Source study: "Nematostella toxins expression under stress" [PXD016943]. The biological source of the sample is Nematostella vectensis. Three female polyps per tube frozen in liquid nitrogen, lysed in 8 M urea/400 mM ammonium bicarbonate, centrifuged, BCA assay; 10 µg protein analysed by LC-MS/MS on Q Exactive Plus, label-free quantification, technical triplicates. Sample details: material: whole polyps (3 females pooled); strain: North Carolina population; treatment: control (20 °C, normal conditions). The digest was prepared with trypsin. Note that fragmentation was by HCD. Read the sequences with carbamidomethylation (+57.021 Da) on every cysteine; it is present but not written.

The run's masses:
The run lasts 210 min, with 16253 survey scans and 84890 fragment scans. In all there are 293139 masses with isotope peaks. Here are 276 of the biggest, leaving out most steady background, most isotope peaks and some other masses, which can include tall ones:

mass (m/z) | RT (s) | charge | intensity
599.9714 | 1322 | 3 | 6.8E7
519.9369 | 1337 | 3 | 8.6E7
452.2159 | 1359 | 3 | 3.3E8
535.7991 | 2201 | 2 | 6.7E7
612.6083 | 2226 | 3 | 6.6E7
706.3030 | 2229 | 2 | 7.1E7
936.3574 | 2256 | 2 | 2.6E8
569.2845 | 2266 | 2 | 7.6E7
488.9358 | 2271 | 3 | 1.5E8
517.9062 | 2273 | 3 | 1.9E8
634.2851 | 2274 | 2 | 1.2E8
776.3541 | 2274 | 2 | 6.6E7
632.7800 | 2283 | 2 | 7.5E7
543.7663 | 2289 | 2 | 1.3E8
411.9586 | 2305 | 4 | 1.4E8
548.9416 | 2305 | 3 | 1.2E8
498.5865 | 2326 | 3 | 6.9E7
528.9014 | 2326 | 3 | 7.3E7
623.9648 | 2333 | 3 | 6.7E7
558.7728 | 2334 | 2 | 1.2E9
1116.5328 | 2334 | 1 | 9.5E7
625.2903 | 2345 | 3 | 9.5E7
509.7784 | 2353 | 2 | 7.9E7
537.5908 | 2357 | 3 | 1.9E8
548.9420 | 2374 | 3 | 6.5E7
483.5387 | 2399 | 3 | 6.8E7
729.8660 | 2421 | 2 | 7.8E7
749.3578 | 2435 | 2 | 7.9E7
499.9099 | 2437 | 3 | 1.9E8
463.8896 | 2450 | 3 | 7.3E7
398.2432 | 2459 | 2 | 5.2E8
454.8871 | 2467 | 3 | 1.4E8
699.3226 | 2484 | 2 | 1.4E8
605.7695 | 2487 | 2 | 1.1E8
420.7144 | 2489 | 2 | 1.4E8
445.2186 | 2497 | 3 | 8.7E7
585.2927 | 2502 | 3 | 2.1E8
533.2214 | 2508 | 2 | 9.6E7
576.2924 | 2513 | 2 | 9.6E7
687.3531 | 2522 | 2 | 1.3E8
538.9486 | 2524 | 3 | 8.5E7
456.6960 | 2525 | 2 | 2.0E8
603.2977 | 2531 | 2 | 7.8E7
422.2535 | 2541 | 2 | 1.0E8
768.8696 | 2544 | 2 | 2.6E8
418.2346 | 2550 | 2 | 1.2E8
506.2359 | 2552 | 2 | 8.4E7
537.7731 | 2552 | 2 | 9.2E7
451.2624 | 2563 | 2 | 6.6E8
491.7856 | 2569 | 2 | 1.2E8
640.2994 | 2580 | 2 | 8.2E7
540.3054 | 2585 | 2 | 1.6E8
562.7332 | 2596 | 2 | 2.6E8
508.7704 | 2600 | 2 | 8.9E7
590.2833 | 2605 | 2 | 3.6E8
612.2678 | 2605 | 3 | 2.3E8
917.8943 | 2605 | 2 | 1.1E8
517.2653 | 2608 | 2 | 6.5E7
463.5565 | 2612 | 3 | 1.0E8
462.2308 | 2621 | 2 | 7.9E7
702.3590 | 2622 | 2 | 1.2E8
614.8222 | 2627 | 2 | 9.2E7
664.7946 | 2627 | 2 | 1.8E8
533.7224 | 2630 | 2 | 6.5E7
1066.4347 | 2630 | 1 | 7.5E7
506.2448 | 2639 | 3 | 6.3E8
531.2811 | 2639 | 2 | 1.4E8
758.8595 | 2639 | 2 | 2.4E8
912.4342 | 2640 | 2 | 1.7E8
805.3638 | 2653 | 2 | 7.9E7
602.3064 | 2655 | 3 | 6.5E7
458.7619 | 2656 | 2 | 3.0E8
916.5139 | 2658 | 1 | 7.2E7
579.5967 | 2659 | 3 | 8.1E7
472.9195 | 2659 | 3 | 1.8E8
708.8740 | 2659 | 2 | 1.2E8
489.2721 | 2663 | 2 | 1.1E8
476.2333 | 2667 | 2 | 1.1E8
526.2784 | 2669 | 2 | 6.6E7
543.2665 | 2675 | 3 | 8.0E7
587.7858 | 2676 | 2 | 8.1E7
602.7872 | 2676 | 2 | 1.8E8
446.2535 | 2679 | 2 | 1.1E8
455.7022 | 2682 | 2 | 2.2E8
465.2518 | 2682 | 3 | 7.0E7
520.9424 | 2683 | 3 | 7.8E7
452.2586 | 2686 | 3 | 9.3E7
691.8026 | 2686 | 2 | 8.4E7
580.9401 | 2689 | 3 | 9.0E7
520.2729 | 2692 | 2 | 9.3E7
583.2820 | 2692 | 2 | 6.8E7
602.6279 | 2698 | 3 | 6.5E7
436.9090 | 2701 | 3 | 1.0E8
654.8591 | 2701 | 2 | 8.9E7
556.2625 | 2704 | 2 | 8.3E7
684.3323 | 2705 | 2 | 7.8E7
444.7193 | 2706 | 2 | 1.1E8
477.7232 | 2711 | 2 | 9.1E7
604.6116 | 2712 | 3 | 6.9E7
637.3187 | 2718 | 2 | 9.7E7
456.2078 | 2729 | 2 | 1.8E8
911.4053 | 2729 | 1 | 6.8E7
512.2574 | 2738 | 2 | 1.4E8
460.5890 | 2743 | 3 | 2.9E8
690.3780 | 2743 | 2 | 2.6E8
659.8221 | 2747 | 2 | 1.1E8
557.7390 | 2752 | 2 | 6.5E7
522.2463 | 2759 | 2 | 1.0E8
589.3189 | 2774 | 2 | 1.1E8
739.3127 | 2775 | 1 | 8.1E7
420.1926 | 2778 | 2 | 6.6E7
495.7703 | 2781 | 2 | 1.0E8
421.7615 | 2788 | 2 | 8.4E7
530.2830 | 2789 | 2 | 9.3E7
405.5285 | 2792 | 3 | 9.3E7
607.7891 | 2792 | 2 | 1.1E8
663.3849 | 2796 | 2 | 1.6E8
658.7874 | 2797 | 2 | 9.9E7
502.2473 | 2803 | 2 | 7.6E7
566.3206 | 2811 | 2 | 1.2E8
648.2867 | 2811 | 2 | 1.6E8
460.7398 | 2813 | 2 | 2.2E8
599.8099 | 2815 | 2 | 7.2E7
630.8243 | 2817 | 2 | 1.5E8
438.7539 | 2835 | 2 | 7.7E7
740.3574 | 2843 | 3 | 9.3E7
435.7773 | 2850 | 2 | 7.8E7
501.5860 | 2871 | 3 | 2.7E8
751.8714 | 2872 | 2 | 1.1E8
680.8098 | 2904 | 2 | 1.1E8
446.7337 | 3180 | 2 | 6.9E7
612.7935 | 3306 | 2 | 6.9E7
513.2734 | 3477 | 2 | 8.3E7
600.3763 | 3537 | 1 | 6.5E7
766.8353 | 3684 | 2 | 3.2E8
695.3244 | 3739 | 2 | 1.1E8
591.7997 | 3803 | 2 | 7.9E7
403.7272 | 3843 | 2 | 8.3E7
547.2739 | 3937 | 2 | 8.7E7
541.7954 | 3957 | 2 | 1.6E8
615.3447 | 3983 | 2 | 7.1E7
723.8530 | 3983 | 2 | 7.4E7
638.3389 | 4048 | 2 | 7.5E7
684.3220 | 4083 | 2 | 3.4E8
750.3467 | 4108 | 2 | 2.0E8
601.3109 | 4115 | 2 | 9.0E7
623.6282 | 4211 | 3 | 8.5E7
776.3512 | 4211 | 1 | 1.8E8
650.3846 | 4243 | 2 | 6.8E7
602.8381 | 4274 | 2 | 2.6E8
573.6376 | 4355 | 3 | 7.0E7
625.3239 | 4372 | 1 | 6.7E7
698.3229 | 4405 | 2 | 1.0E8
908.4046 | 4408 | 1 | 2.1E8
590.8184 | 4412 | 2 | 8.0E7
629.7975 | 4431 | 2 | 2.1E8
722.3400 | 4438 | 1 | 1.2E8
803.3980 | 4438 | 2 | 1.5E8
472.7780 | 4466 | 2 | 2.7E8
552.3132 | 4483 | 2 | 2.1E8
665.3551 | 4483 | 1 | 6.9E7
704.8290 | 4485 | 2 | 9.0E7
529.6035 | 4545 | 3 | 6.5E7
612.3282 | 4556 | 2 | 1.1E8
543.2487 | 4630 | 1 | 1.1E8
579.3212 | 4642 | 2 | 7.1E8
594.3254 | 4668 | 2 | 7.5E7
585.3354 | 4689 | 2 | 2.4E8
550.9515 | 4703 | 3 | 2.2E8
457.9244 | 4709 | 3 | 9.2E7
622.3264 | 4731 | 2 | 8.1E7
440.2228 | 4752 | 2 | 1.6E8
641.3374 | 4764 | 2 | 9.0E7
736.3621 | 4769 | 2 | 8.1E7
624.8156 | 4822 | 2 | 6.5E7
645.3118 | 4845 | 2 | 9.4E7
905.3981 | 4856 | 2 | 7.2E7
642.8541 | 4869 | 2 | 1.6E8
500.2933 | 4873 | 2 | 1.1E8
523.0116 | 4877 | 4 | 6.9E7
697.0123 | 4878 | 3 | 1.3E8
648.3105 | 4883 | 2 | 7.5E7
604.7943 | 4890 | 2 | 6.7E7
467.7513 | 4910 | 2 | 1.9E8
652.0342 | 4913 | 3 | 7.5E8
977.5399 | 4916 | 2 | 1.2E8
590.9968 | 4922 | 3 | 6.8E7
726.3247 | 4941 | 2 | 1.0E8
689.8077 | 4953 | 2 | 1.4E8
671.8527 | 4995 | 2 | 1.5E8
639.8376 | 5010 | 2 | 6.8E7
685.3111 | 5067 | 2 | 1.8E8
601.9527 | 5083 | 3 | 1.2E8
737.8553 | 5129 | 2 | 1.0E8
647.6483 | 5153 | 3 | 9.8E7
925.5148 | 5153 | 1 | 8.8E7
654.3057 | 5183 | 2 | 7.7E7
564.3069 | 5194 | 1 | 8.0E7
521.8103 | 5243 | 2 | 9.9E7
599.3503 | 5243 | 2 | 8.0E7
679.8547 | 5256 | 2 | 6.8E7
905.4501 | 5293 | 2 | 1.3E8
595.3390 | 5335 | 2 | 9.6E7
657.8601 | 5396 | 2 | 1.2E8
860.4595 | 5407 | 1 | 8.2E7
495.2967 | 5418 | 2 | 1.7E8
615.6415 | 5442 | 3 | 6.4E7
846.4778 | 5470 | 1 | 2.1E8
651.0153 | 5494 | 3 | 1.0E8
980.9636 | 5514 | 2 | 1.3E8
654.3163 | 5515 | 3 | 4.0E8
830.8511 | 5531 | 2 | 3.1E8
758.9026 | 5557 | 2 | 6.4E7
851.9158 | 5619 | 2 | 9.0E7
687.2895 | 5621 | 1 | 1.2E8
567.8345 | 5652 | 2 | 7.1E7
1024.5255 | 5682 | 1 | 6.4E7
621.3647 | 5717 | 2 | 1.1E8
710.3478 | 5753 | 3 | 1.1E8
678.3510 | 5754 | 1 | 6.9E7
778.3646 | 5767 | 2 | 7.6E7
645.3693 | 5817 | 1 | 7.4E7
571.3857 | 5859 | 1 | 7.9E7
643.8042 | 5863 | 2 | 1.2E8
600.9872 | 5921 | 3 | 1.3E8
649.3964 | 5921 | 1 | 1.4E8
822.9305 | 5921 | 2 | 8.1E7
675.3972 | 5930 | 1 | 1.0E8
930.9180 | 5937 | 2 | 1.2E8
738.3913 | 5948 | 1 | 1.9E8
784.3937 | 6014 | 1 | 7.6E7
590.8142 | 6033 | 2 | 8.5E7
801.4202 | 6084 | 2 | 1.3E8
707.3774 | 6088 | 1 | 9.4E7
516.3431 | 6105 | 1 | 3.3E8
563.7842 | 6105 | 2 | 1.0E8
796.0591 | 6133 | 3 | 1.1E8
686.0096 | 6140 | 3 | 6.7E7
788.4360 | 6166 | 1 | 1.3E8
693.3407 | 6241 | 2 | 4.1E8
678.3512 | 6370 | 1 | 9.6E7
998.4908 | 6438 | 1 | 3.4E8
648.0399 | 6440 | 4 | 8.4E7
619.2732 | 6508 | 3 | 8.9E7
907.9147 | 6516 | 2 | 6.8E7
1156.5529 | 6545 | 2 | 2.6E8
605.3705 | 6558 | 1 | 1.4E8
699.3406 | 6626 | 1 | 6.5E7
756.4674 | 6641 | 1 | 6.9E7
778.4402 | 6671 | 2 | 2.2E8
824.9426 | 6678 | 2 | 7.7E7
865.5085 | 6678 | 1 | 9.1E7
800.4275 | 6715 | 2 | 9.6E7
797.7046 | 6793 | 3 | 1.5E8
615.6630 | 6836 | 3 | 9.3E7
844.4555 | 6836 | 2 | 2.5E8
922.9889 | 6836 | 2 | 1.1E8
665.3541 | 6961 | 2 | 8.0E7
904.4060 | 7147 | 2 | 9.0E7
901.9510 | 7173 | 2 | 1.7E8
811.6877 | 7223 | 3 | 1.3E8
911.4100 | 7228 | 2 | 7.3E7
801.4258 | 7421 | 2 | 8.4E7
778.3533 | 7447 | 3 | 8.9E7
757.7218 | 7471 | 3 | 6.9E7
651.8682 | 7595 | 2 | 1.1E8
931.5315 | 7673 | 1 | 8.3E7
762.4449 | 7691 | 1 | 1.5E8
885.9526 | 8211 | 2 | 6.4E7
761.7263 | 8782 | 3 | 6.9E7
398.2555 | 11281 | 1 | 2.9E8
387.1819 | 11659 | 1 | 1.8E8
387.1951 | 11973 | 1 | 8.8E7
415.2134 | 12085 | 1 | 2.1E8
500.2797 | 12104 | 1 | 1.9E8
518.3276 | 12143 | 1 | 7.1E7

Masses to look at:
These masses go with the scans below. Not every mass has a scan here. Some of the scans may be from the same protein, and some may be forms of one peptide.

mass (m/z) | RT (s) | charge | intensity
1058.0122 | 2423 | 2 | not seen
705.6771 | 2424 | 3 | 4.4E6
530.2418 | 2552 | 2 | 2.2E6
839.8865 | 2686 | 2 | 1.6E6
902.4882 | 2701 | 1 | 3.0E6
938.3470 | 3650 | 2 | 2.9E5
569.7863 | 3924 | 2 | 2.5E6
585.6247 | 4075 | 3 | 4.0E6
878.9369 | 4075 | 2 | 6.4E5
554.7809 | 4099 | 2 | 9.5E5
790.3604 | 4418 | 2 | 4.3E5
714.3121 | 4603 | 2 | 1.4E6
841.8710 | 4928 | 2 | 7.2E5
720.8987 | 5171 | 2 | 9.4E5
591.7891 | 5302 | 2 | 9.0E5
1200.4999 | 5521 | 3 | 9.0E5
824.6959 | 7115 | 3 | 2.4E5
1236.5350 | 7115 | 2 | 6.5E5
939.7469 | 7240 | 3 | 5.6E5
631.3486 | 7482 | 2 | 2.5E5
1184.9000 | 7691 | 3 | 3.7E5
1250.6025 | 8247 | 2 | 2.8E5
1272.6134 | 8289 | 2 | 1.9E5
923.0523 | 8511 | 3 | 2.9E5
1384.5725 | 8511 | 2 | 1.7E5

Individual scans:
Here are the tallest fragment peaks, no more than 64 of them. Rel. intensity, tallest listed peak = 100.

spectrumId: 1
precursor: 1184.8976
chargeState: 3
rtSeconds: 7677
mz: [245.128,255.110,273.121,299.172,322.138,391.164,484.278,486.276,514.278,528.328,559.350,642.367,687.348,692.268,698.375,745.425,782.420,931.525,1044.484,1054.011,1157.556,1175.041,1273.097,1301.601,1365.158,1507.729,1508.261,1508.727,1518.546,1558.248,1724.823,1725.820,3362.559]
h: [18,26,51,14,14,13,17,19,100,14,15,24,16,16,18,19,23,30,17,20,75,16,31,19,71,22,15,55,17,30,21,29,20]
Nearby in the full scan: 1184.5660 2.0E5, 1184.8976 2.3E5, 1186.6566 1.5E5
Candidate: GQSYTGDIAIDDILFTDGYCVGLCSSVKPNQR at M+3
Certainty: 55%
Could also be: anything else [45%]
From: MAM and LDL-receptor class A domain-containing protein (NEMVEDRAFT_v1g239043, A7RL31), if the peptide is right
Peak labels: 245.128 a3, 255.110 b3-H2O, 273.121 b3, 322.138 int. YTG, 514.278 y4, 642.367 y5, 1044.484 y18^2, 1157.556 y20^2, 1558.248 b29-H2O^2, 1724.823 y15, 1725.820 y15 isotope

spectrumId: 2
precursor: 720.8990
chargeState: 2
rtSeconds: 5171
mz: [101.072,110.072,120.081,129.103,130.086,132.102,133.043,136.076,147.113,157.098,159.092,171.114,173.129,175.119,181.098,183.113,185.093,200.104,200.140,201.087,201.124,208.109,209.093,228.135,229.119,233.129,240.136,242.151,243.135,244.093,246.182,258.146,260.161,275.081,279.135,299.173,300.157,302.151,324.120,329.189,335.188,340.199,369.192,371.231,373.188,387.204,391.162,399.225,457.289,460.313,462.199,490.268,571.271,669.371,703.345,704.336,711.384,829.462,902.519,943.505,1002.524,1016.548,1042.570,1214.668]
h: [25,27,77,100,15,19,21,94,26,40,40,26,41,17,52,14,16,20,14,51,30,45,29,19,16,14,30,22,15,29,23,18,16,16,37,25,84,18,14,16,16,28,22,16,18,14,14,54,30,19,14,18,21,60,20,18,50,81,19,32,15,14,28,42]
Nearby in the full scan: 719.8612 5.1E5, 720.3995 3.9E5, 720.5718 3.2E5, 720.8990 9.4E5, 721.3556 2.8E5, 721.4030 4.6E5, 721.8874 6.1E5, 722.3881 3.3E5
Candidate: AEVVVNPGGKPFQV
Certainty: 90%
Could also be: none
From: MAM and LDL-receptor class A domain-containing protein (NEMVEDRAFT_v1g239043, A7RL31)
Peak labels: 101.072 Q immonium, 120.081 F immonium, 201.087 b2, 228.135 y2-H2O, 229.119 y2-NH3, 300.157 b3, 340.199 int. PGGK, 371.231 a4, 373.188 int. PFQ, 399.225 b4, 490.268 y4, 829.462 y8, 943.505 y9, 1042.570 y10

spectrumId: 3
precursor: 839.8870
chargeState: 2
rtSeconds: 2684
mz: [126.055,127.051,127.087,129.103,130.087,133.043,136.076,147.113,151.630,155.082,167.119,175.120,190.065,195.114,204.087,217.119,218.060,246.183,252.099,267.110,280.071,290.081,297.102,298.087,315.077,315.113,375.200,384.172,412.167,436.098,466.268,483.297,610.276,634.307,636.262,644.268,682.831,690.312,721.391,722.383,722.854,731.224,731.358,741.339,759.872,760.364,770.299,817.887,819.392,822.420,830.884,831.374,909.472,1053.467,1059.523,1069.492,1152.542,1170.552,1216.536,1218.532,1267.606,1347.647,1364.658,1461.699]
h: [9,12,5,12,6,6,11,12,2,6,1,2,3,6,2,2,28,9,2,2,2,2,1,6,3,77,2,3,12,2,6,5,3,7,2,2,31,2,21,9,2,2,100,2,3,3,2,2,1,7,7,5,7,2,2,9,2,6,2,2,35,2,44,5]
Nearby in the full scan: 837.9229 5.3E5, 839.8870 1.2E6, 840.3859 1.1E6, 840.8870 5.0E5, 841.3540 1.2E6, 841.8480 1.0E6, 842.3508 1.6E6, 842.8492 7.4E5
Candidate: CGPPPTCSTPSAGYVK
Certainty: 99%
Could also be: none
From: MAM and LDL-receptor class A domain-containing protein (NEMVEDRAFT_v1g239043, A7RL31)
Peak labels: 127.087 int. GP-CO, 129.103 y1-H2O, 130.087 y1-NH3, 133.043 a1, 136.076 Y immonium, 147.113 y1, 155.082 int. GP, 167.119 int. PP-CO, 190.065 a2, 195.114 int. PP, 218.060 b2, 246.183 y2, 297.102 b3-H2O, 315.113 b3, 384.172 a4, 412.167 b4, 466.268 y4, 634.307 y12^2, 682.831 y13^2, 721.391 y7, 731.358 y14^2, 759.872 y15^2, 770.299 b7, 830.884 precursor-H2O^2, 831.374 precursor-NH3^2, 909.472 y9, 1152.542 y11-H2O, 1170.552 y11, 1267.606 y12, 1364.658 y13, 1461.699 y14

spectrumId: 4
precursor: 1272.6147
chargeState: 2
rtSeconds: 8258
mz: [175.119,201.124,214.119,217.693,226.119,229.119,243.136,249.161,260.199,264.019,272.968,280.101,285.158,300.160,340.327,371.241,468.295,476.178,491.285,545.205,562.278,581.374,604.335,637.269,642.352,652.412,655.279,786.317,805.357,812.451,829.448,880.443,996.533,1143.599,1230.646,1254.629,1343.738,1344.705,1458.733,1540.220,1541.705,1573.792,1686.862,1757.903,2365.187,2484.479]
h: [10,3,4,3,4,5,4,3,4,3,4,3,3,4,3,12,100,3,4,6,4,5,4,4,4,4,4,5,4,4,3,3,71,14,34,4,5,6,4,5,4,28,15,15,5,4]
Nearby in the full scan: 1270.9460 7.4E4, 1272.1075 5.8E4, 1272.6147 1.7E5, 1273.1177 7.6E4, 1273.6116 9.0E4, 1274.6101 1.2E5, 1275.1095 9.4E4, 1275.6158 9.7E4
Candidate: FFSASDMAIDDISFPSCALPPVR at M+1
Certainty: 99%
Could also be: none
From: MAM and LDL-receptor class A domain-containing protein (NEMVEDRAFT_v1g239043, A7RL31)
Peak labels: 175.119 y1, 201.124 int. IS, 229.119 int. ID, 300.160 int. AID, 371.241 y3, 468.295 y4, 581.374 y5, 637.269 b6-H2O, 652.412 y6, 655.279 b6, 786.317 b7, 812.451 y7, 996.533 y9, 1143.599 y10, 1230.646 y11, 1343.738 y12, 1458.733 y13, 1573.792 y14, 1686.862 y15, 1757.903 y16

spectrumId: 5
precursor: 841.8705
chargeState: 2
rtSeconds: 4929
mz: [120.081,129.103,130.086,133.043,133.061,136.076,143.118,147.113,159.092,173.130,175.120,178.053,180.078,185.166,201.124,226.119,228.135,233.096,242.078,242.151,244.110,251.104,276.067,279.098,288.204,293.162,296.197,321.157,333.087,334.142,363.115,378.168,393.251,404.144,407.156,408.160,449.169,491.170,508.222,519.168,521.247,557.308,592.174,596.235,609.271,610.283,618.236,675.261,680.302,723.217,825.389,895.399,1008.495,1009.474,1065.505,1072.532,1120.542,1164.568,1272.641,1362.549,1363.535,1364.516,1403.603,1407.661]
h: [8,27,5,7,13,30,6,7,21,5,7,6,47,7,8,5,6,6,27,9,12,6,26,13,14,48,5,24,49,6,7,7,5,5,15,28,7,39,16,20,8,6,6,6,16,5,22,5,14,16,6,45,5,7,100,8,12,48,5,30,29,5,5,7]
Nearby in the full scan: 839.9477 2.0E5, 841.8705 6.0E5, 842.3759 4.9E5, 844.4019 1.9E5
Candidate: DCGWVGISQATCNSK
Certainty: 99%
Could also be: none
From: MAM and LDL-receptor class A domain-containing protein (NEMVEDRAFT_v1g239043, A7RL31)
Peak labels: 129.103 y1-H2O, 130.086 y1-NH3, 133.043 C(cam) immonium, 147.113 y1, 159.092 W immonium, 276.067 b2, 333.087 b3, 404.144 int. CGW, 491.170 a4, 508.222 y4, 519.168 b4, 609.271 y5, 618.236 b5, 675.261 b6, 680.302 y6, 895.399 y8, 1008.495 y9, 1065.505 y10, 1164.568 y11, 1407.661 y13

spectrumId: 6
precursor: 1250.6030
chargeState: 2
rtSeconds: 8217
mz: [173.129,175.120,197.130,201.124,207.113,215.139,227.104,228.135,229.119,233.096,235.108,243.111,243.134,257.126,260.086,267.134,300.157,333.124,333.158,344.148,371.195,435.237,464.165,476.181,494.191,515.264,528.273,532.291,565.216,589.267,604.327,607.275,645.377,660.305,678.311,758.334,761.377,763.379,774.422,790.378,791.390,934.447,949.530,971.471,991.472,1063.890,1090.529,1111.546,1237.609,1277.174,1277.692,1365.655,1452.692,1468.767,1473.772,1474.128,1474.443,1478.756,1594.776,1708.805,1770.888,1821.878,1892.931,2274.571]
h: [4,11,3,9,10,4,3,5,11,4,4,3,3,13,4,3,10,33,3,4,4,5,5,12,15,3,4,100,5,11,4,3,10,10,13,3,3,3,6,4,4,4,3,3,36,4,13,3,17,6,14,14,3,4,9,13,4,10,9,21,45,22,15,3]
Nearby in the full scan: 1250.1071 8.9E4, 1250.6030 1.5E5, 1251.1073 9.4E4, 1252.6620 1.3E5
Candidate: SFSGDIAIDDLQFVGCELPPYR at M+1
Certainty: 99%
Could also be: none
From: MAM and LDL-receptor class A domain-containing protein (NEMVEDRAFT_v1g239043, A7RL31)
Peak labels: 175.120 y1, 201.124 int. DI-CO, 207.113 a2, 215.139 int. EL-CO, 229.119 int. DI, 235.108 b2, 243.134 int. EL, 260.086 int. SGD, 300.157 int. DIA, 344.148 int. IDD, 435.237 y3, 476.181 b5-H2O, 494.191 b5, 515.264 y4-NH3, 532.291 y4, 589.267 b6-H2O, 607.275 b6, 645.377 y5, 660.305 b7-H2O, 678.311 b7, 774.422 y6, 791.390 b8, 934.447 y7, 991.472 y8, 1090.529 y9, 1237.609 y10, 1365.655 y11, 1478.756 y12, 1708.805 y14, 1821.878 y15, 1892.931 y16

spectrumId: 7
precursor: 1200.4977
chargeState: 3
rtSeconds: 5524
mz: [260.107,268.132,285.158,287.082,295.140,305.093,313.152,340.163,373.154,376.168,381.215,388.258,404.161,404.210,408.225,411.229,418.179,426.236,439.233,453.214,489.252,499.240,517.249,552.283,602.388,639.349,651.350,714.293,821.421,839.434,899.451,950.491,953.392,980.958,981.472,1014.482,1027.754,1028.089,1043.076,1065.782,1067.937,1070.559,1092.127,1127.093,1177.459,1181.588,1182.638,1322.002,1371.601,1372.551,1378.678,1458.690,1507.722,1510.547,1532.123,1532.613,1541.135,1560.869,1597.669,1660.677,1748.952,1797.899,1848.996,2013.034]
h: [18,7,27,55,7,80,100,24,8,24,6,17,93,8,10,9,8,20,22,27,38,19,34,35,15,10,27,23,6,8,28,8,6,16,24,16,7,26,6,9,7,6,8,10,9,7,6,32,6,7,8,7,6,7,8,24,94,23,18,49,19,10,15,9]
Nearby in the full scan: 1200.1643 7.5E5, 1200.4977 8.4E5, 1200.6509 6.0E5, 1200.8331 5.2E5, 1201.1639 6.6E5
Candidate: GSCVLPNQVCDFSNDCGDNSDELDRTCATYK at M+2
Certainty: 85%
Could also be: anything else [15%]
From: MAM and LDL-receptor class A domain-containing protein (NEMVEDRAFT_v1g239043, A7RL31)
Peak labels: 287.082 b3-H2O, 305.093 b3, 340.163 int. PNQ, 376.168 a4, 404.161 b4, 411.229 y3, 439.233 int. PNQV, 489.252 a5, 499.240 b5-H2O, 517.249 b5, 714.293 int. PNQVCD, 899.451 y7, 1014.482 y8, 1322.002 y22^2, 1371.601 y11, 1458.690 y12, 1532.123 y26-H2O^2, 1532.613 y26-NH3^2, 1541.135 y26^2, 1597.669 y27^2

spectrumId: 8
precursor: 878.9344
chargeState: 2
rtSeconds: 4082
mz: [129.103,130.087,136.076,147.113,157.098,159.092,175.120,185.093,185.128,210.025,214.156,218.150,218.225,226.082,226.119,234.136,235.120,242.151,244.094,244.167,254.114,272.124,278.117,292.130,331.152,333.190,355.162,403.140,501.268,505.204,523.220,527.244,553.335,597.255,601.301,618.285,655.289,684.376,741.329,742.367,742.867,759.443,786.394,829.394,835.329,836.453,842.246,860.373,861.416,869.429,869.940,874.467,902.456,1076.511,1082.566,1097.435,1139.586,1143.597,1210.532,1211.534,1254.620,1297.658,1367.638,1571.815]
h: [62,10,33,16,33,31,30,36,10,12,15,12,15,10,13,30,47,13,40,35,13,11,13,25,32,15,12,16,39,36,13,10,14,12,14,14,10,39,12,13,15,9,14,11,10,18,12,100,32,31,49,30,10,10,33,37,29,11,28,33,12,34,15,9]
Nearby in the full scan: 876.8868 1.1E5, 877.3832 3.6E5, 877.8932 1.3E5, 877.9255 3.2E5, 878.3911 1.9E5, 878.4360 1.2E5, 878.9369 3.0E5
Candidate: SPSWGTGPSVDHTLGTR at M+2
Certainty: 99%
Could also be: none
From: MAM and LDL-receptor class A domain-containing protein (NEMVEDRAFT_v1g239043, A7RL31)
Peak labels: 157.098 a2, 159.092 W immonium, 175.120 y1, 185.093 b2, 254.114 b3-H2O, 272.124 b3, 333.190 y3, 655.289 b13^2, 684.376 y6, 742.367 y14^2, 742.867 y14^2 isotope, 869.429 precursor-NH3^2, 1082.566 y10, 1139.586 y11, 1297.658 y13

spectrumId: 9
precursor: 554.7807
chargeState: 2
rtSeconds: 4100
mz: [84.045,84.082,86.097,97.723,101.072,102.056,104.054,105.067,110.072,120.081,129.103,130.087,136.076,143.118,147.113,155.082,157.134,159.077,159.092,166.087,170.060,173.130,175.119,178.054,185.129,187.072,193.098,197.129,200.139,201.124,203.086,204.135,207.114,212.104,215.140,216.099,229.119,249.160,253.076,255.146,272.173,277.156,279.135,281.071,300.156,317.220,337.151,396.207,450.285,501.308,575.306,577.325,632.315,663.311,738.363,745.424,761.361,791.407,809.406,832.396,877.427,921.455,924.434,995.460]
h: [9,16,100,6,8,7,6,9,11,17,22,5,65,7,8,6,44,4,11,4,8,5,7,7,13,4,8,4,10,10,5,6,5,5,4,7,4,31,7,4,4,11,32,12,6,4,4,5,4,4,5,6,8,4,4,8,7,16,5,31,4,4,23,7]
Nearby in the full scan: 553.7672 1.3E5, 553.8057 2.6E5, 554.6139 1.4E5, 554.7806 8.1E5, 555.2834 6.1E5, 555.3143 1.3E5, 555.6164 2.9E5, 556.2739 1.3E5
Candidate: LYAESSWPR
Certainty: 85%
Could also be: anything else [15%]
From: MAM and LDL-receptor class A domain-containing protein (NEMVEDRAFT_v1g239043, A7RL31)
Peak labels: 84.045 E-H2O immonium, 86.097 L/I immonium, 102.056 E immonium, 136.076 Y immonium, 159.092 W immonium, 175.119 y1, 249.160 a2, 255.146 y2-NH3, 272.173 y2, 277.156 b2, 632.315 y5, 761.361 y6, 832.396 y7, 995.460 y8

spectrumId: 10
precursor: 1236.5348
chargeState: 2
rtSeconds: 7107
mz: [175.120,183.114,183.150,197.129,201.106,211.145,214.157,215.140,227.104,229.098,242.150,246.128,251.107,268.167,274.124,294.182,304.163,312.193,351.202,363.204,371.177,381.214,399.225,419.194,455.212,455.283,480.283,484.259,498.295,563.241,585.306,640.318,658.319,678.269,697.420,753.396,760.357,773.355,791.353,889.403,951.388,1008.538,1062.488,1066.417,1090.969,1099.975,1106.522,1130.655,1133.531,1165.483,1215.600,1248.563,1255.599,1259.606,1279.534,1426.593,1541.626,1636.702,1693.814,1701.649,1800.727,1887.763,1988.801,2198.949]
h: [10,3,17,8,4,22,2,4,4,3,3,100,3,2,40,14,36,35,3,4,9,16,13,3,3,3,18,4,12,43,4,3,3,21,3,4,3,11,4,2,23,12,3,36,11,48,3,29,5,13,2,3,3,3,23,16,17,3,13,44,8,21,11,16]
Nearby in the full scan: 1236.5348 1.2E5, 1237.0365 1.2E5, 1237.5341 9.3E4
Candidate: CIPLTSVCDFNVDCLDGSDER
Certainty: 99%
Could also be: none
From: MAM and LDL-receptor class A domain-containing protein (NEMVEDRAFT_v1g239043, A7RL31)
Peak labels: 175.120 y1, 183.150 int. IP-CO, 197.129 int. LT-H2O, 211.145 int. IP, 215.140 int. LT, 246.128 a2, 274.124 b2, 294.182 int. PLT-H2O, 304.163 y2, 312.193 int. PLT, 371.177 b3, 399.225 int. PLTS, 419.194 y3, 484.259 b4, 498.295 int. PLTSV, 563.241 y5, 585.306 b5, 678.269 y6, 753.396 b7-H2O, 773.355 y7-H2O, 791.353 y7, 951.388 y8, 1066.417 y9, 1090.969 y19-H2O^2, 1099.975 y19^2, 1165.483 y10, 1279.534 y11, 1426.593 y12, 1541.626 y13, 1701.649 y14, 1800.727 y15, 1887.763 y16, 1988.801 y17, 2198.949 y19

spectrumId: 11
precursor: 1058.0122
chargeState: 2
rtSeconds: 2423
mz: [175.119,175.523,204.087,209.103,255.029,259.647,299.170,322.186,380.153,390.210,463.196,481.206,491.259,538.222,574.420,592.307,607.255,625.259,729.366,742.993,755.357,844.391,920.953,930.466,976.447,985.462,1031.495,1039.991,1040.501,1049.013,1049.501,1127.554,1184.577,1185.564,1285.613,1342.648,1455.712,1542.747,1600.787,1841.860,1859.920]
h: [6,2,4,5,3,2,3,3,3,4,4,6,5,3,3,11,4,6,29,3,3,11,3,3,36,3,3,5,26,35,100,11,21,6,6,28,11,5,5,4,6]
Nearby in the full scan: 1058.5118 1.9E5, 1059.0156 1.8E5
Candidate: QQGTTGSLGTGPSVDHTTNTR
Certainty: 99%
Could also be: none
From: MAM and LDL-receptor class A domain-containing protein (NEMVEDRAFT_v1g239043, A7RL31)
Peak labels: 175.119 y1, 390.210 y3, 491.259 y4, 592.307 y5, 729.366 y6, 755.357 b8-H2O, 844.391 y7, 920.953 y19-H2O^2, 985.462 y20-NH3^2, 1049.013 precursor-H2O^2, 1049.501 precursor-NH3^2, 1127.554 y10, 1184.577 y11, 1285.613 y12, 1342.648 y13, 1455.712 y14, 1542.747 y15, 1841.860 y19-NH3

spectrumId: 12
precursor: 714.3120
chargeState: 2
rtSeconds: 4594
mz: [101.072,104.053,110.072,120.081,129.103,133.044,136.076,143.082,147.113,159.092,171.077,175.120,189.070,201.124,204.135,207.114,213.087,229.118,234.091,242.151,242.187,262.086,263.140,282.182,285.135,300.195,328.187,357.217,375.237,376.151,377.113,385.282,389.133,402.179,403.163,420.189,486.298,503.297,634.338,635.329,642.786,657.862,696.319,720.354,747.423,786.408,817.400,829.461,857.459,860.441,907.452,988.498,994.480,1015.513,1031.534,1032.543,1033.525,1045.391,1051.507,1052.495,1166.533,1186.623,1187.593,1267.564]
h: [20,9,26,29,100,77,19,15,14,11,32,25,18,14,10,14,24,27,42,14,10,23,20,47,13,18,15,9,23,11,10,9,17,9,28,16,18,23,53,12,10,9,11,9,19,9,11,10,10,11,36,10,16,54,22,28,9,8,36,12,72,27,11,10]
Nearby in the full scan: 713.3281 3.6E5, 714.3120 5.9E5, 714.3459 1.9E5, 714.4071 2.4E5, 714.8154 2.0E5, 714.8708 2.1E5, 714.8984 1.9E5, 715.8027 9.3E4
Candidate: CTDGSCIMQSLR
Certainty: 99%
Could also be: none
From: MAM and LDL-receptor class A domain-containing protein (NEMVEDRAFT_v1g239043, A7RL31)
Peak labels: 101.072 Q immonium, 104.053 M immonium, 133.044 a1, 175.120 y1, 234.091 a2, 262.086 b2, 375.237 y3, 377.113 b3, 503.297 y4, 634.338 y5, 747.423 y6, 907.452 y7, 994.480 y8, 1051.507 y9, 1166.533 y10

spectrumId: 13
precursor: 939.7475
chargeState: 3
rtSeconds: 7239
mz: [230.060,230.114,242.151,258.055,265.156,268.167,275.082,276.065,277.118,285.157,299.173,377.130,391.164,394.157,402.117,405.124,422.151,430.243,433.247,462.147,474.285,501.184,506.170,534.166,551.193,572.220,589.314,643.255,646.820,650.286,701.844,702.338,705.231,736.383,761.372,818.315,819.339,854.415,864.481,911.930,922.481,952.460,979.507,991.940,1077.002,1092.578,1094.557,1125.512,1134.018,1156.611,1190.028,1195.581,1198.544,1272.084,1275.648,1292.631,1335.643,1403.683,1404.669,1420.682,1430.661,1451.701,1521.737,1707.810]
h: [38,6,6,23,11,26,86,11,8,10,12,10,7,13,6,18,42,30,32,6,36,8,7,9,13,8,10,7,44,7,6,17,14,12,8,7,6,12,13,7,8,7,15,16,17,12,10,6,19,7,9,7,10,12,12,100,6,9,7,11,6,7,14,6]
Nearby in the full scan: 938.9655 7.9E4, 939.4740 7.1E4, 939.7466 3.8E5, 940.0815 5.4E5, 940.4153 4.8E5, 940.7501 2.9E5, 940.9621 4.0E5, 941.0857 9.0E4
Candidate: CNFENGLCDWTQPTDDKFDWIR
Certainty: 99%
Could also be: none
From: MAM and LDL-receptor class A domain-containing protein (NEMVEDRAFT_v1g239043, A7RL31)
Peak labels: 230.114 int. TQ, 258.055 b2-NH3, 275.082 b2, 276.065 int. CD, 277.118 int. FE, 285.157 int. NGL, 391.164 int. NFE, 394.157 a3, 405.124 b3-NH3, 422.151 b3, 462.147 int. CDW, 474.285 y3, 534.166 b4-NH3, 551.193 b4, 589.314 y4, 646.820 y10^2, 701.844 y11-H2O^2, 702.338 y11-NH3^2, 705.231 b6-NH3, 736.383 y5, 761.372 y12^2, 818.315 b7-NH3, 854.415 y13^2, 864.481 y6, 911.930 y14^2, 979.507 y7, 991.940 y15^2, 1077.002 y17^2, 1125.512 y18-NH3^2, 1134.018 y18^2, 1190.028 y19-NH3^2, 1195.581 y9, 1198.544 y19^2, 1272.084 y20^2, 1292.631 y10, 1403.683 y11-NH3, 1420.682 y11, 1521.737 y12, 1707.810 y13

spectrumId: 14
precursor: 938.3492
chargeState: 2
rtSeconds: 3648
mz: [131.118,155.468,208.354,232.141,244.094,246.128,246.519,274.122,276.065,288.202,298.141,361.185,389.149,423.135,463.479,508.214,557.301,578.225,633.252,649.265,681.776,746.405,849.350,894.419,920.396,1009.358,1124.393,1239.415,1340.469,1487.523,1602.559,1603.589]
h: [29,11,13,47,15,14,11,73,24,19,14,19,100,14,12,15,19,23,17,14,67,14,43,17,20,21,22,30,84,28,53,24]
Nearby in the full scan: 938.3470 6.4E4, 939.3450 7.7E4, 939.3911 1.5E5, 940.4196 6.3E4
Candidate: LCDFTDDCGDNSDEGR
Certainty: 99%
Could also be: none
From: MAM and LDL-receptor class A domain-containing protein (NEMVEDRAFT_v1g239043, A7RL31)
Peak labels: 232.141 y2, 246.128 a2, 274.122 b2, 276.065 int. CD, 361.185 y3, 389.149 b3, 423.135 int. CDF, 1009.358 y9, 1124.393 y10, 1239.415 y11, 1340.469 y12, 1487.523 y13, 1602.559 y14

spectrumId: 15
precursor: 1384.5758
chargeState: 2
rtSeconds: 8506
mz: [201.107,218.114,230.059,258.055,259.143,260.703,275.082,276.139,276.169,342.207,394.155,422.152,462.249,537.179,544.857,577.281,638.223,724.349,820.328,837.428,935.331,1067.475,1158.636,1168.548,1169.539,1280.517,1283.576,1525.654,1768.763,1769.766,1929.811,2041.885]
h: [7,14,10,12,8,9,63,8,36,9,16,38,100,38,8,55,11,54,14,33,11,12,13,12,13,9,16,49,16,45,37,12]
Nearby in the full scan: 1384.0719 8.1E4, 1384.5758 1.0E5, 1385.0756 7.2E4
Candidate: CNFDTSLCGWNQDTDDIFDWTR at M+2
Certainty: 99%
Could also be: none
From: MAM and LDL-receptor class A domain-containing protein (NEMVEDRAFT_v1g239043, A7RL31)
Peak labels: 258.055 b2-NH3, 259.143 y2-NH3, 275.082 b2, 276.169 y2, 394.155 a3, 422.152 b3, 462.249 y3, 537.179 b4, 577.281 y4, 638.223 b5, 724.349 y5, 820.328 b7-H2O, 837.428 y6, 1067.475 y8, 1168.548 y9, 1283.576 y10, 1525.654 y12, 1768.763 y14, 1769.766 y14 isotope, 2041.885 y16

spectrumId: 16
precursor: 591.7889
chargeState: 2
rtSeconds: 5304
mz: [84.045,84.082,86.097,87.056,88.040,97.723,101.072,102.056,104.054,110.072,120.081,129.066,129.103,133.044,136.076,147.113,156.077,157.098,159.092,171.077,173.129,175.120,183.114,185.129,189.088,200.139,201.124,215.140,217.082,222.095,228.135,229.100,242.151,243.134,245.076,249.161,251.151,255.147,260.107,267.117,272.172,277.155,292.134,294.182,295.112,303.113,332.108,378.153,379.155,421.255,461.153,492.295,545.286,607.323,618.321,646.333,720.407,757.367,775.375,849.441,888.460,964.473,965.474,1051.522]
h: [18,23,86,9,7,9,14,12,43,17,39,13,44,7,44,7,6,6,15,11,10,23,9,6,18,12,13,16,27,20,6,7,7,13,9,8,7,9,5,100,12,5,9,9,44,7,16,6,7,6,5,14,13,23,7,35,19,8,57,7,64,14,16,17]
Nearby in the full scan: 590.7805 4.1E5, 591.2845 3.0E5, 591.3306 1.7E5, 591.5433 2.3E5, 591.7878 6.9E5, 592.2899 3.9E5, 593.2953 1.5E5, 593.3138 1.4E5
Candidate: MYIETSWPR
Certainty: 99%
Could also be: none
From: MAM and LDL-receptor class A domain-containing protein (NEMVEDRAFT_v1g239043, A7RL31)
Peak labels: 84.045 E-H2O immonium, 86.097 L/I immonium, 102.056 E immonium, 104.054 M immonium, 136.076 Y immonium, 159.092 W immonium, 171.077 int. TS-H2O, 175.120 y1, 189.088 int. TS, 215.140 int. IE-CO, 243.134 int. IE, 249.161 int. YI-CO, 255.147 y2-NH3, 267.117 a2, 272.172 y2, 277.155 int. YI, 295.112 b2, 545.286 y4, 646.333 y5, 757.367 y6-H2O, 775.375 y6, 888.460 y7, 1051.522 y8

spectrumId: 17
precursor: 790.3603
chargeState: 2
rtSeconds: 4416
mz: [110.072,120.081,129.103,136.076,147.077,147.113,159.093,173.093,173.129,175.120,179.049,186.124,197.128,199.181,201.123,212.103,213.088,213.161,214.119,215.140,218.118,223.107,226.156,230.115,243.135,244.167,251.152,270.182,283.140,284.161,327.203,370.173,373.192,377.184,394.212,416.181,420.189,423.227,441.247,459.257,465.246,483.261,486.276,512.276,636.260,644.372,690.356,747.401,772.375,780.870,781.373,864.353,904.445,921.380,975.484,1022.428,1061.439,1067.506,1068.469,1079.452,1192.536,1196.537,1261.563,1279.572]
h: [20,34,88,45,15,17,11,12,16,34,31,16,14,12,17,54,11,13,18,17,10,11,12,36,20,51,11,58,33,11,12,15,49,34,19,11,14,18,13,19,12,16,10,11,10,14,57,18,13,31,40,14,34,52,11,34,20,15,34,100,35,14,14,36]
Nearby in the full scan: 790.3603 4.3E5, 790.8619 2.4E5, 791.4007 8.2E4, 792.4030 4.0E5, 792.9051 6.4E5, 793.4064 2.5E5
Candidate: GATASLGTGPMTDHTY
Certainty: 99%
Could also be: none
From: MAM and LDL-receptor class A domain-containing protein (NEMVEDRAFT_v1g239043, A7RL31)
Peak labels: 110.072 H immonium, 136.076 Y immonium, 212.103 b3-H2O, 230.115 b3, 283.140 b4-H2O, 370.173 b5-H2O, 420.189 y3, 483.261 b6-H2O, 636.260 y5, 864.353 y7, 921.380 y8, 1022.428 y9, 1061.439 y10-H2O, 1079.452 y10, 1192.536 y11, 1261.563 y12-H2O, 1279.572 y12

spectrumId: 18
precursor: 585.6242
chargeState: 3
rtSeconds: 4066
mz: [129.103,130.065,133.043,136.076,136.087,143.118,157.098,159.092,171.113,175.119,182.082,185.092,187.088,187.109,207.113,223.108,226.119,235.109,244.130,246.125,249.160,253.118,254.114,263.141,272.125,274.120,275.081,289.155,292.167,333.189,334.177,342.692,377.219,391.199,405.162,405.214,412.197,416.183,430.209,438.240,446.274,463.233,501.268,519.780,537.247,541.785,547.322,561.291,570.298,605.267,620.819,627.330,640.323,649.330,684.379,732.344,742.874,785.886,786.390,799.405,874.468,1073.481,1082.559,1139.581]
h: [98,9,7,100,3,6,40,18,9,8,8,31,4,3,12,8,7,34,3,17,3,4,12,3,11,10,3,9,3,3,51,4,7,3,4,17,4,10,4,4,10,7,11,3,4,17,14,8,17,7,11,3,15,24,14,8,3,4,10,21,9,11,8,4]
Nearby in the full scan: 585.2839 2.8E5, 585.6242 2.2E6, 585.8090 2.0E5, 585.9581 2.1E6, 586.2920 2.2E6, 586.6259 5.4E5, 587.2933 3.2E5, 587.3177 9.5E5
Candidate: SPSWGTGPSVDHTLGTR
Certainty: 99%
Could also be: none
From: MAM and LDL-receptor class A domain-containing protein (NEMVEDRAFT_v1g239043, A7RL31)
Peak labels: 143.118 int. LG-CO, 157.098 a2, 159.092 W immonium, 171.113 int. LG, 175.119 y1, 185.092 b2, 187.109 int. SV, 244.130 a3, 246.125 int. SW-CO, 254.114 b3-H2O, 272.125 b3, 274.120 int. SW, 333.189 y3, 334.177 y6-NH3^2, 342.692 y6^2, 391.199 y7-H2O^2, 446.274 y4, 541.785 y10^2, 547.322 y5, 561.291 y11-H2O^2, 570.298 y11^2, 620.819 y12^2, 640.323 y13-H2O^2, 649.330 y13^2, 684.379 y6, 785.886 y15^2, 799.405 y7, 1082.559 y10, 1139.581 y11

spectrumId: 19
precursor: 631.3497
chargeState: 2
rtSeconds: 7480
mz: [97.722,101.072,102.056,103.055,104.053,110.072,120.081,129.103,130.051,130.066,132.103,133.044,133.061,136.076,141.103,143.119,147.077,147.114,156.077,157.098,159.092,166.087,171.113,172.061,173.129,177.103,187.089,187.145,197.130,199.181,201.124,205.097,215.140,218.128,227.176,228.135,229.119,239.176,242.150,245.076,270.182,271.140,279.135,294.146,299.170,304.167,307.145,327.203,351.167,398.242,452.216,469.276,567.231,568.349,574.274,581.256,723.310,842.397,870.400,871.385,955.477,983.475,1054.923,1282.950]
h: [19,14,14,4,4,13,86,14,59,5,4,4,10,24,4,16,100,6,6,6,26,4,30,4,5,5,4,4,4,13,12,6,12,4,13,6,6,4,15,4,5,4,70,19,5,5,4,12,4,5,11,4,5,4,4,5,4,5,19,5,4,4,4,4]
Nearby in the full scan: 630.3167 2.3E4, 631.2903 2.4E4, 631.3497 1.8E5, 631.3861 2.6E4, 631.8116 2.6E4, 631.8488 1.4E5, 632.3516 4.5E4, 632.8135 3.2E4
Candidate: AVVGLGALETGFQ
Certainty: 99%
Could also be: none
From: MAM and LDL-receptor class A domain-containing protein (NEMVEDRAFT_v1g239043, A7RL31)
Peak labels: 101.072 Q immonium, 102.056 E immonium, 120.081 F immonium, 129.103 int. VG-CO, 130.051 y1-NH3, 143.119 a2, 147.077 y1, 157.098 int. VG, 171.113 b2, 177.103 int. GF-CO, 205.097 int. GF, 228.135 int. GLG, 242.150 int. LGA, 270.182 b3, 294.146 y2, 299.170 int. GLGA, 327.203 b4, 351.167 y3, 452.216 y4, 568.349 b7, 581.256 y5

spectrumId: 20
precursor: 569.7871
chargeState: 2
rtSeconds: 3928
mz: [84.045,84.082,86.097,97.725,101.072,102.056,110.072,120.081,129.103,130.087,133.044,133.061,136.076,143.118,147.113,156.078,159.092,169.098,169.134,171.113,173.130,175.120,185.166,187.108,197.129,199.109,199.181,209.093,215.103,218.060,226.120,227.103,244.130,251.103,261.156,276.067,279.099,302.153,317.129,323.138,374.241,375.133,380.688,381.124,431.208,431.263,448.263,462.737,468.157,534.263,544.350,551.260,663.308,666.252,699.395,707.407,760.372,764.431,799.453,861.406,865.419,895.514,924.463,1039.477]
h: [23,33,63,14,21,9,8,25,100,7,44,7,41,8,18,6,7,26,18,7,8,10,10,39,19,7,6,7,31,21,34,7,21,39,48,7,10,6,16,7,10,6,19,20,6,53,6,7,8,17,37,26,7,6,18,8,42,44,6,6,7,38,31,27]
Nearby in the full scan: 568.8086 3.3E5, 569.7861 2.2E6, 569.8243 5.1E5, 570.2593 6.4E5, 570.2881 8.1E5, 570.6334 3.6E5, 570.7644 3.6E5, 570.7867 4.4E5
Candidate: VDCGYLGINK
Certainty: 99%
Could also be: none
From: MAM and LDL-receptor class A domain-containing protein (NEMVEDRAFT_v1g239043, A7RL31)
Peak labels: 84.082 K-NH3 immonium, 86.097 L/I immonium, 129.103 y1-H2O, 130.087 y1-NH3, 133.044 C(cam) immonium, 136.076 Y immonium, 147.113 y1, 187.108 a2, 215.103 b2, 244.130 y2-NH3, 261.156 y2, 374.241 y3, 375.133 b3, 381.124 int. CGY, 431.263 y4, 462.737 y8^2, 544.350 y5, 707.407 y6, 764.431 y7, 924.463 y8, 1039.477 y9

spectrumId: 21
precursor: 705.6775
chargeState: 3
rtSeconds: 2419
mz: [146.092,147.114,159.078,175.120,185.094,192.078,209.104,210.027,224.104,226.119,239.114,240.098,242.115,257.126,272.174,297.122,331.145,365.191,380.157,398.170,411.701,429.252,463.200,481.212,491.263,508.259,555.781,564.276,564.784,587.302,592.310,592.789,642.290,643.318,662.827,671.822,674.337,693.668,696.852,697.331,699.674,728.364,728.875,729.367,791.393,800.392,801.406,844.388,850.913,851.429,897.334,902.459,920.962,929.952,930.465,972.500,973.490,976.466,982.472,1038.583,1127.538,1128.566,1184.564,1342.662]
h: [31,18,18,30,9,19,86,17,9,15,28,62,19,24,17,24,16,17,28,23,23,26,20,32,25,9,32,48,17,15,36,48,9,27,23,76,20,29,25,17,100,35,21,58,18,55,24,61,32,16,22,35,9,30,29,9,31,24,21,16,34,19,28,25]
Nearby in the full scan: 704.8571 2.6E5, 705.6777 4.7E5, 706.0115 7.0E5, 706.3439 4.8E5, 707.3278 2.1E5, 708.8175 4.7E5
The same neutral mass as scan 11, in a different charge state and at about the same time. The peaks in common include scan 11's y1, y4, y5, y6, y7, y10 and y11.
Candidate: QQGTTGSLGTGPSVDHTTNTR
Certainty: 99%
Could also be: none
From: MAM and LDL-receptor class A domain-containing protein (NEMVEDRAFT_v1g239043, A7RL31)
Peak labels: 159.078 int. GT, 175.120 y1, 185.094 int. PS, 224.104 int. GPS-H2O, 239.114 b2-H2O, 240.098 b2-NH3, 242.115 int. GPS, 257.126 b2, 297.122 b3-NH3, 365.191 y6^2, 398.170 b4-NH3, 491.263 y4, 564.276 y10^2, 592.310 y5, 592.789 y11^2, 642.290 b7-H2O, 643.318 y12^2, 662.827 y13-H2O^2, 671.822 y13^2, 699.674 precursor-H2O^3, 728.364 y14^2, 729.367 y6, 791.393 y16-H2O^2, 800.392 y16^2, 844.388 y7, 850.913 y17^2, 929.952 y19^2, 1127.538 y10, 1184.564 y11

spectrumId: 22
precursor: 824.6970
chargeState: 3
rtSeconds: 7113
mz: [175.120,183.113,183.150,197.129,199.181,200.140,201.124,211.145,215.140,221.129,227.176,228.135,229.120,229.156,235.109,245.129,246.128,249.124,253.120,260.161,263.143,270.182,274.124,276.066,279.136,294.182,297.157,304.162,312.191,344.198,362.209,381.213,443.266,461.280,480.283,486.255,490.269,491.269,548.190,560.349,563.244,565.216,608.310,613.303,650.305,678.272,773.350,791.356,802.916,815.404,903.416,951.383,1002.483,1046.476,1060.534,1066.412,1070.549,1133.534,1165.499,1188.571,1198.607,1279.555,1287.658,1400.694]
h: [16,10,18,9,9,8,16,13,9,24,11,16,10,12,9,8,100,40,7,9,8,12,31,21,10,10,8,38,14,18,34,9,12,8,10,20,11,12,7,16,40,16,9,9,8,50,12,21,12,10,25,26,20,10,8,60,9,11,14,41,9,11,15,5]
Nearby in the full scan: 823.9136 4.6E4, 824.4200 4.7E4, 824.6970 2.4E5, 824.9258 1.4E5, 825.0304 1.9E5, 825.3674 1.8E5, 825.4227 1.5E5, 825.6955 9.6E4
The same neutral mass as scan 10, at another charge and at about the same time. Recurring here: that scan's y1, y2, y5, y6, y7, y8, y9 and y10.
Candidate: CIPLTSVCDFNVDCLDGSDER
Certainty: 99%
Could also be: none
From: MAM and LDL-receptor class A domain-containing protein (NEMVEDRAFT_v1g239043, A7RL31)
Peak labels: 175.120 y1, 246.128 a2, 274.124 b2, 294.182 int. PLT-H2O, 304.162 y2, 312.191 int. PLT, 563.244 y5, 678.272 y6, 773.350 y7-H2O, 791.356 y7, 951.383 y8, 1046.476 b9, 1066.412 y9, 1165.499 y10

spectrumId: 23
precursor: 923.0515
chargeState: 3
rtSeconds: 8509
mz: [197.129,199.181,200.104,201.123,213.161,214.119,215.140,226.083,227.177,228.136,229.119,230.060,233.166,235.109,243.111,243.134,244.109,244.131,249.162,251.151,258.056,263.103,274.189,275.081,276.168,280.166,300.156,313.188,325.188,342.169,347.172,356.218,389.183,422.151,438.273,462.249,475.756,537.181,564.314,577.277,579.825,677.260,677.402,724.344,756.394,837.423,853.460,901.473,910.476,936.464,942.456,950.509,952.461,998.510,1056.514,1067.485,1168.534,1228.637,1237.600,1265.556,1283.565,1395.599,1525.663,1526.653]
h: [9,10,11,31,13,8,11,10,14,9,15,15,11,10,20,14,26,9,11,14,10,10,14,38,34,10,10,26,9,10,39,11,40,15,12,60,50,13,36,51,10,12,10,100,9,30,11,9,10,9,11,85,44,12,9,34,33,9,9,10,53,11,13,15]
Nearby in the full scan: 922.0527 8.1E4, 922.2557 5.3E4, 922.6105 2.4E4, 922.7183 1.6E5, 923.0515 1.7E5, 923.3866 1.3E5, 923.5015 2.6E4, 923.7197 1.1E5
Candidate: CNFDTSLCGWNQDTDDIFDWTR at M+1
Certainty: 95%
Could also be: none
From: MAM and LDL-receptor class A domain-containing protein (NEMVEDRAFT_v1g239043, A7RL31)
Peak labels: 201.123 int. SL, 229.119 int. DI, 235.109 int. FD-CO, 243.111 int. NQ, 244.109 int. GW, 258.056 b2-NH3, 263.103 int. FD, 275.081 b2, 276.168 y2, 422.151 b3, 462.249 y3, 537.181 b4, 577.277 y4, 724.344 y5, 837.423 y6, 952.461 y7, 1067.485 y8, 1168.534 y9, 1265.556 y10-H2O, 1283.565 y10, 1525.663 y12

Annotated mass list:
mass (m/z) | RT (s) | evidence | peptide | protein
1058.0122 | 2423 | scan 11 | QQGTTGSLGTGPSVDHTTNTR | MAM and LDL-receptor class A domain-containing protein (A7RL31)
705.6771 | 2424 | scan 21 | QQGTTGSLGTGPSVDHTTNTR | MAM and LDL-receptor class A domain-containing protein (A7RL31)
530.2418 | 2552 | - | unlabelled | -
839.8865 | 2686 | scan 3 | CGPPPTCSTPSAGYVK | MAM and LDL-receptor class A domain-containing protein (A7RL31)
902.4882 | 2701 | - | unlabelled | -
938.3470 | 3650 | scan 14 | LCDFTDDCGDNSDEGR | MAM and LDL-receptor class A domain-containing protein (A7RL31)
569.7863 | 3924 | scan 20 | VDCGYLGINK | MAM and LDL-receptor class A domain-containing protein (A7RL31)
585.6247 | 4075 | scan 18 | SPSWGTGPSVDHTLGTR | MAM and LDL-receptor class A domain-containing protein (A7RL31)
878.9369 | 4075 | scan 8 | SPSWGTGPSVDHTLGTR at M+2 | MAM and LDL-receptor class A domain-containing protein (A7RL31)
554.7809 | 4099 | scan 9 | LYAESSWPR | MAM and LDL-receptor class A domain-containing protein (A7RL31)
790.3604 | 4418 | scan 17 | GATASLGTGPMTDHTY | MAM and LDL-receptor class A domain-containing protein (A7RL31)
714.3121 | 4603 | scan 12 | CTDGSCIMQSLR | MAM and LDL-receptor class A domain-containing protein (A7RL31)
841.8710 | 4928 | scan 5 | DCGWVGISQATCNSK | MAM and LDL-receptor class A domain-containing protein (A7RL31)
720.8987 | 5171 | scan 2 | AEVVVNPGGKPFQV | MAM and LDL-receptor class A domain-containing protein (A7RL31)
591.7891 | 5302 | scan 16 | MYIETSWPR | MAM and LDL-receptor class A domain-containing protein (A7RL31)
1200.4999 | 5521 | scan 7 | GSCVLPNQVCDFSNDCGDNSDELDRTCATYK at M+2 | MAM and LDL-receptor class A domain-containing protein (A7RL31)
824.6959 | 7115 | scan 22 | CIPLTSVCDFNVDCLDGSDER | MAM and LDL-receptor class A domain-containing protein (A7RL31)
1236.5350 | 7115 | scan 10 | CIPLTSVCDFNVDCLDGSDER | MAM and LDL-receptor class A domain-containing protein (A7RL31)
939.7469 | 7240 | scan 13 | CNFENGLCDWTQPTDDKFDWIR | MAM and LDL-receptor class A domain-containing protein (A7RL31)
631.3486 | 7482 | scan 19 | AVVGLGALETGFQ | MAM and LDL-receptor class A domain-containing protein (A7RL31)
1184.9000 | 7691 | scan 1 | GQSYTGDIAIDDILFTDGYCVGLCSSVKPNQR at M+3 (uncertain) | MAM and LDL-receptor class A domain-containing protein (A7RL31), if the peptide is right
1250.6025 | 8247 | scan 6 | SFSGDIAIDDLQFVGCELPPYR at M+1 | MAM and LDL-receptor class A domain-containing protein (A7RL31)
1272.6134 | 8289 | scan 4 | FFSASDMAIDDISFPSCALPPVR at M+1 | MAM and LDL-receptor class A domain-containing protein (A7RL31)
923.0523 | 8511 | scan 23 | CNFDTSLCGWNQDTDDIFDWTR at M+1 | MAM and LDL-receptor class A domain-containing protein (A7RL31)
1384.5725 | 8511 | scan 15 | CNFDTSLCGWNQDTDDIFDWTR at M+2 | MAM and LDL-receptor class A domain-containing protein (A7RL31)

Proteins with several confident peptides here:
- Scans 2, 3, 4, 5, 6, 7, 8, 9, 10, 11, 12, 13, 14, 15, 16, 17, 18, 19, 20, 21, 22 and 23: 18 peptides of MAM and LDL-receptor class A domain-containing protein (NEMVEDRAFT_v1g239043, A7RL31). These scans cover residues 38-47, 85-99, 354-362, 911-926, 934-942, 1078-1089, 1225-1237, 1245-1267, 1279-1309, 1312-1333, 1738-1780, 2108-2123, 2135-2150, 2274-2287, 2351-2371, 2405-2421 and 2518-2539 of its 5014 residues. Scan 1 may belong here too.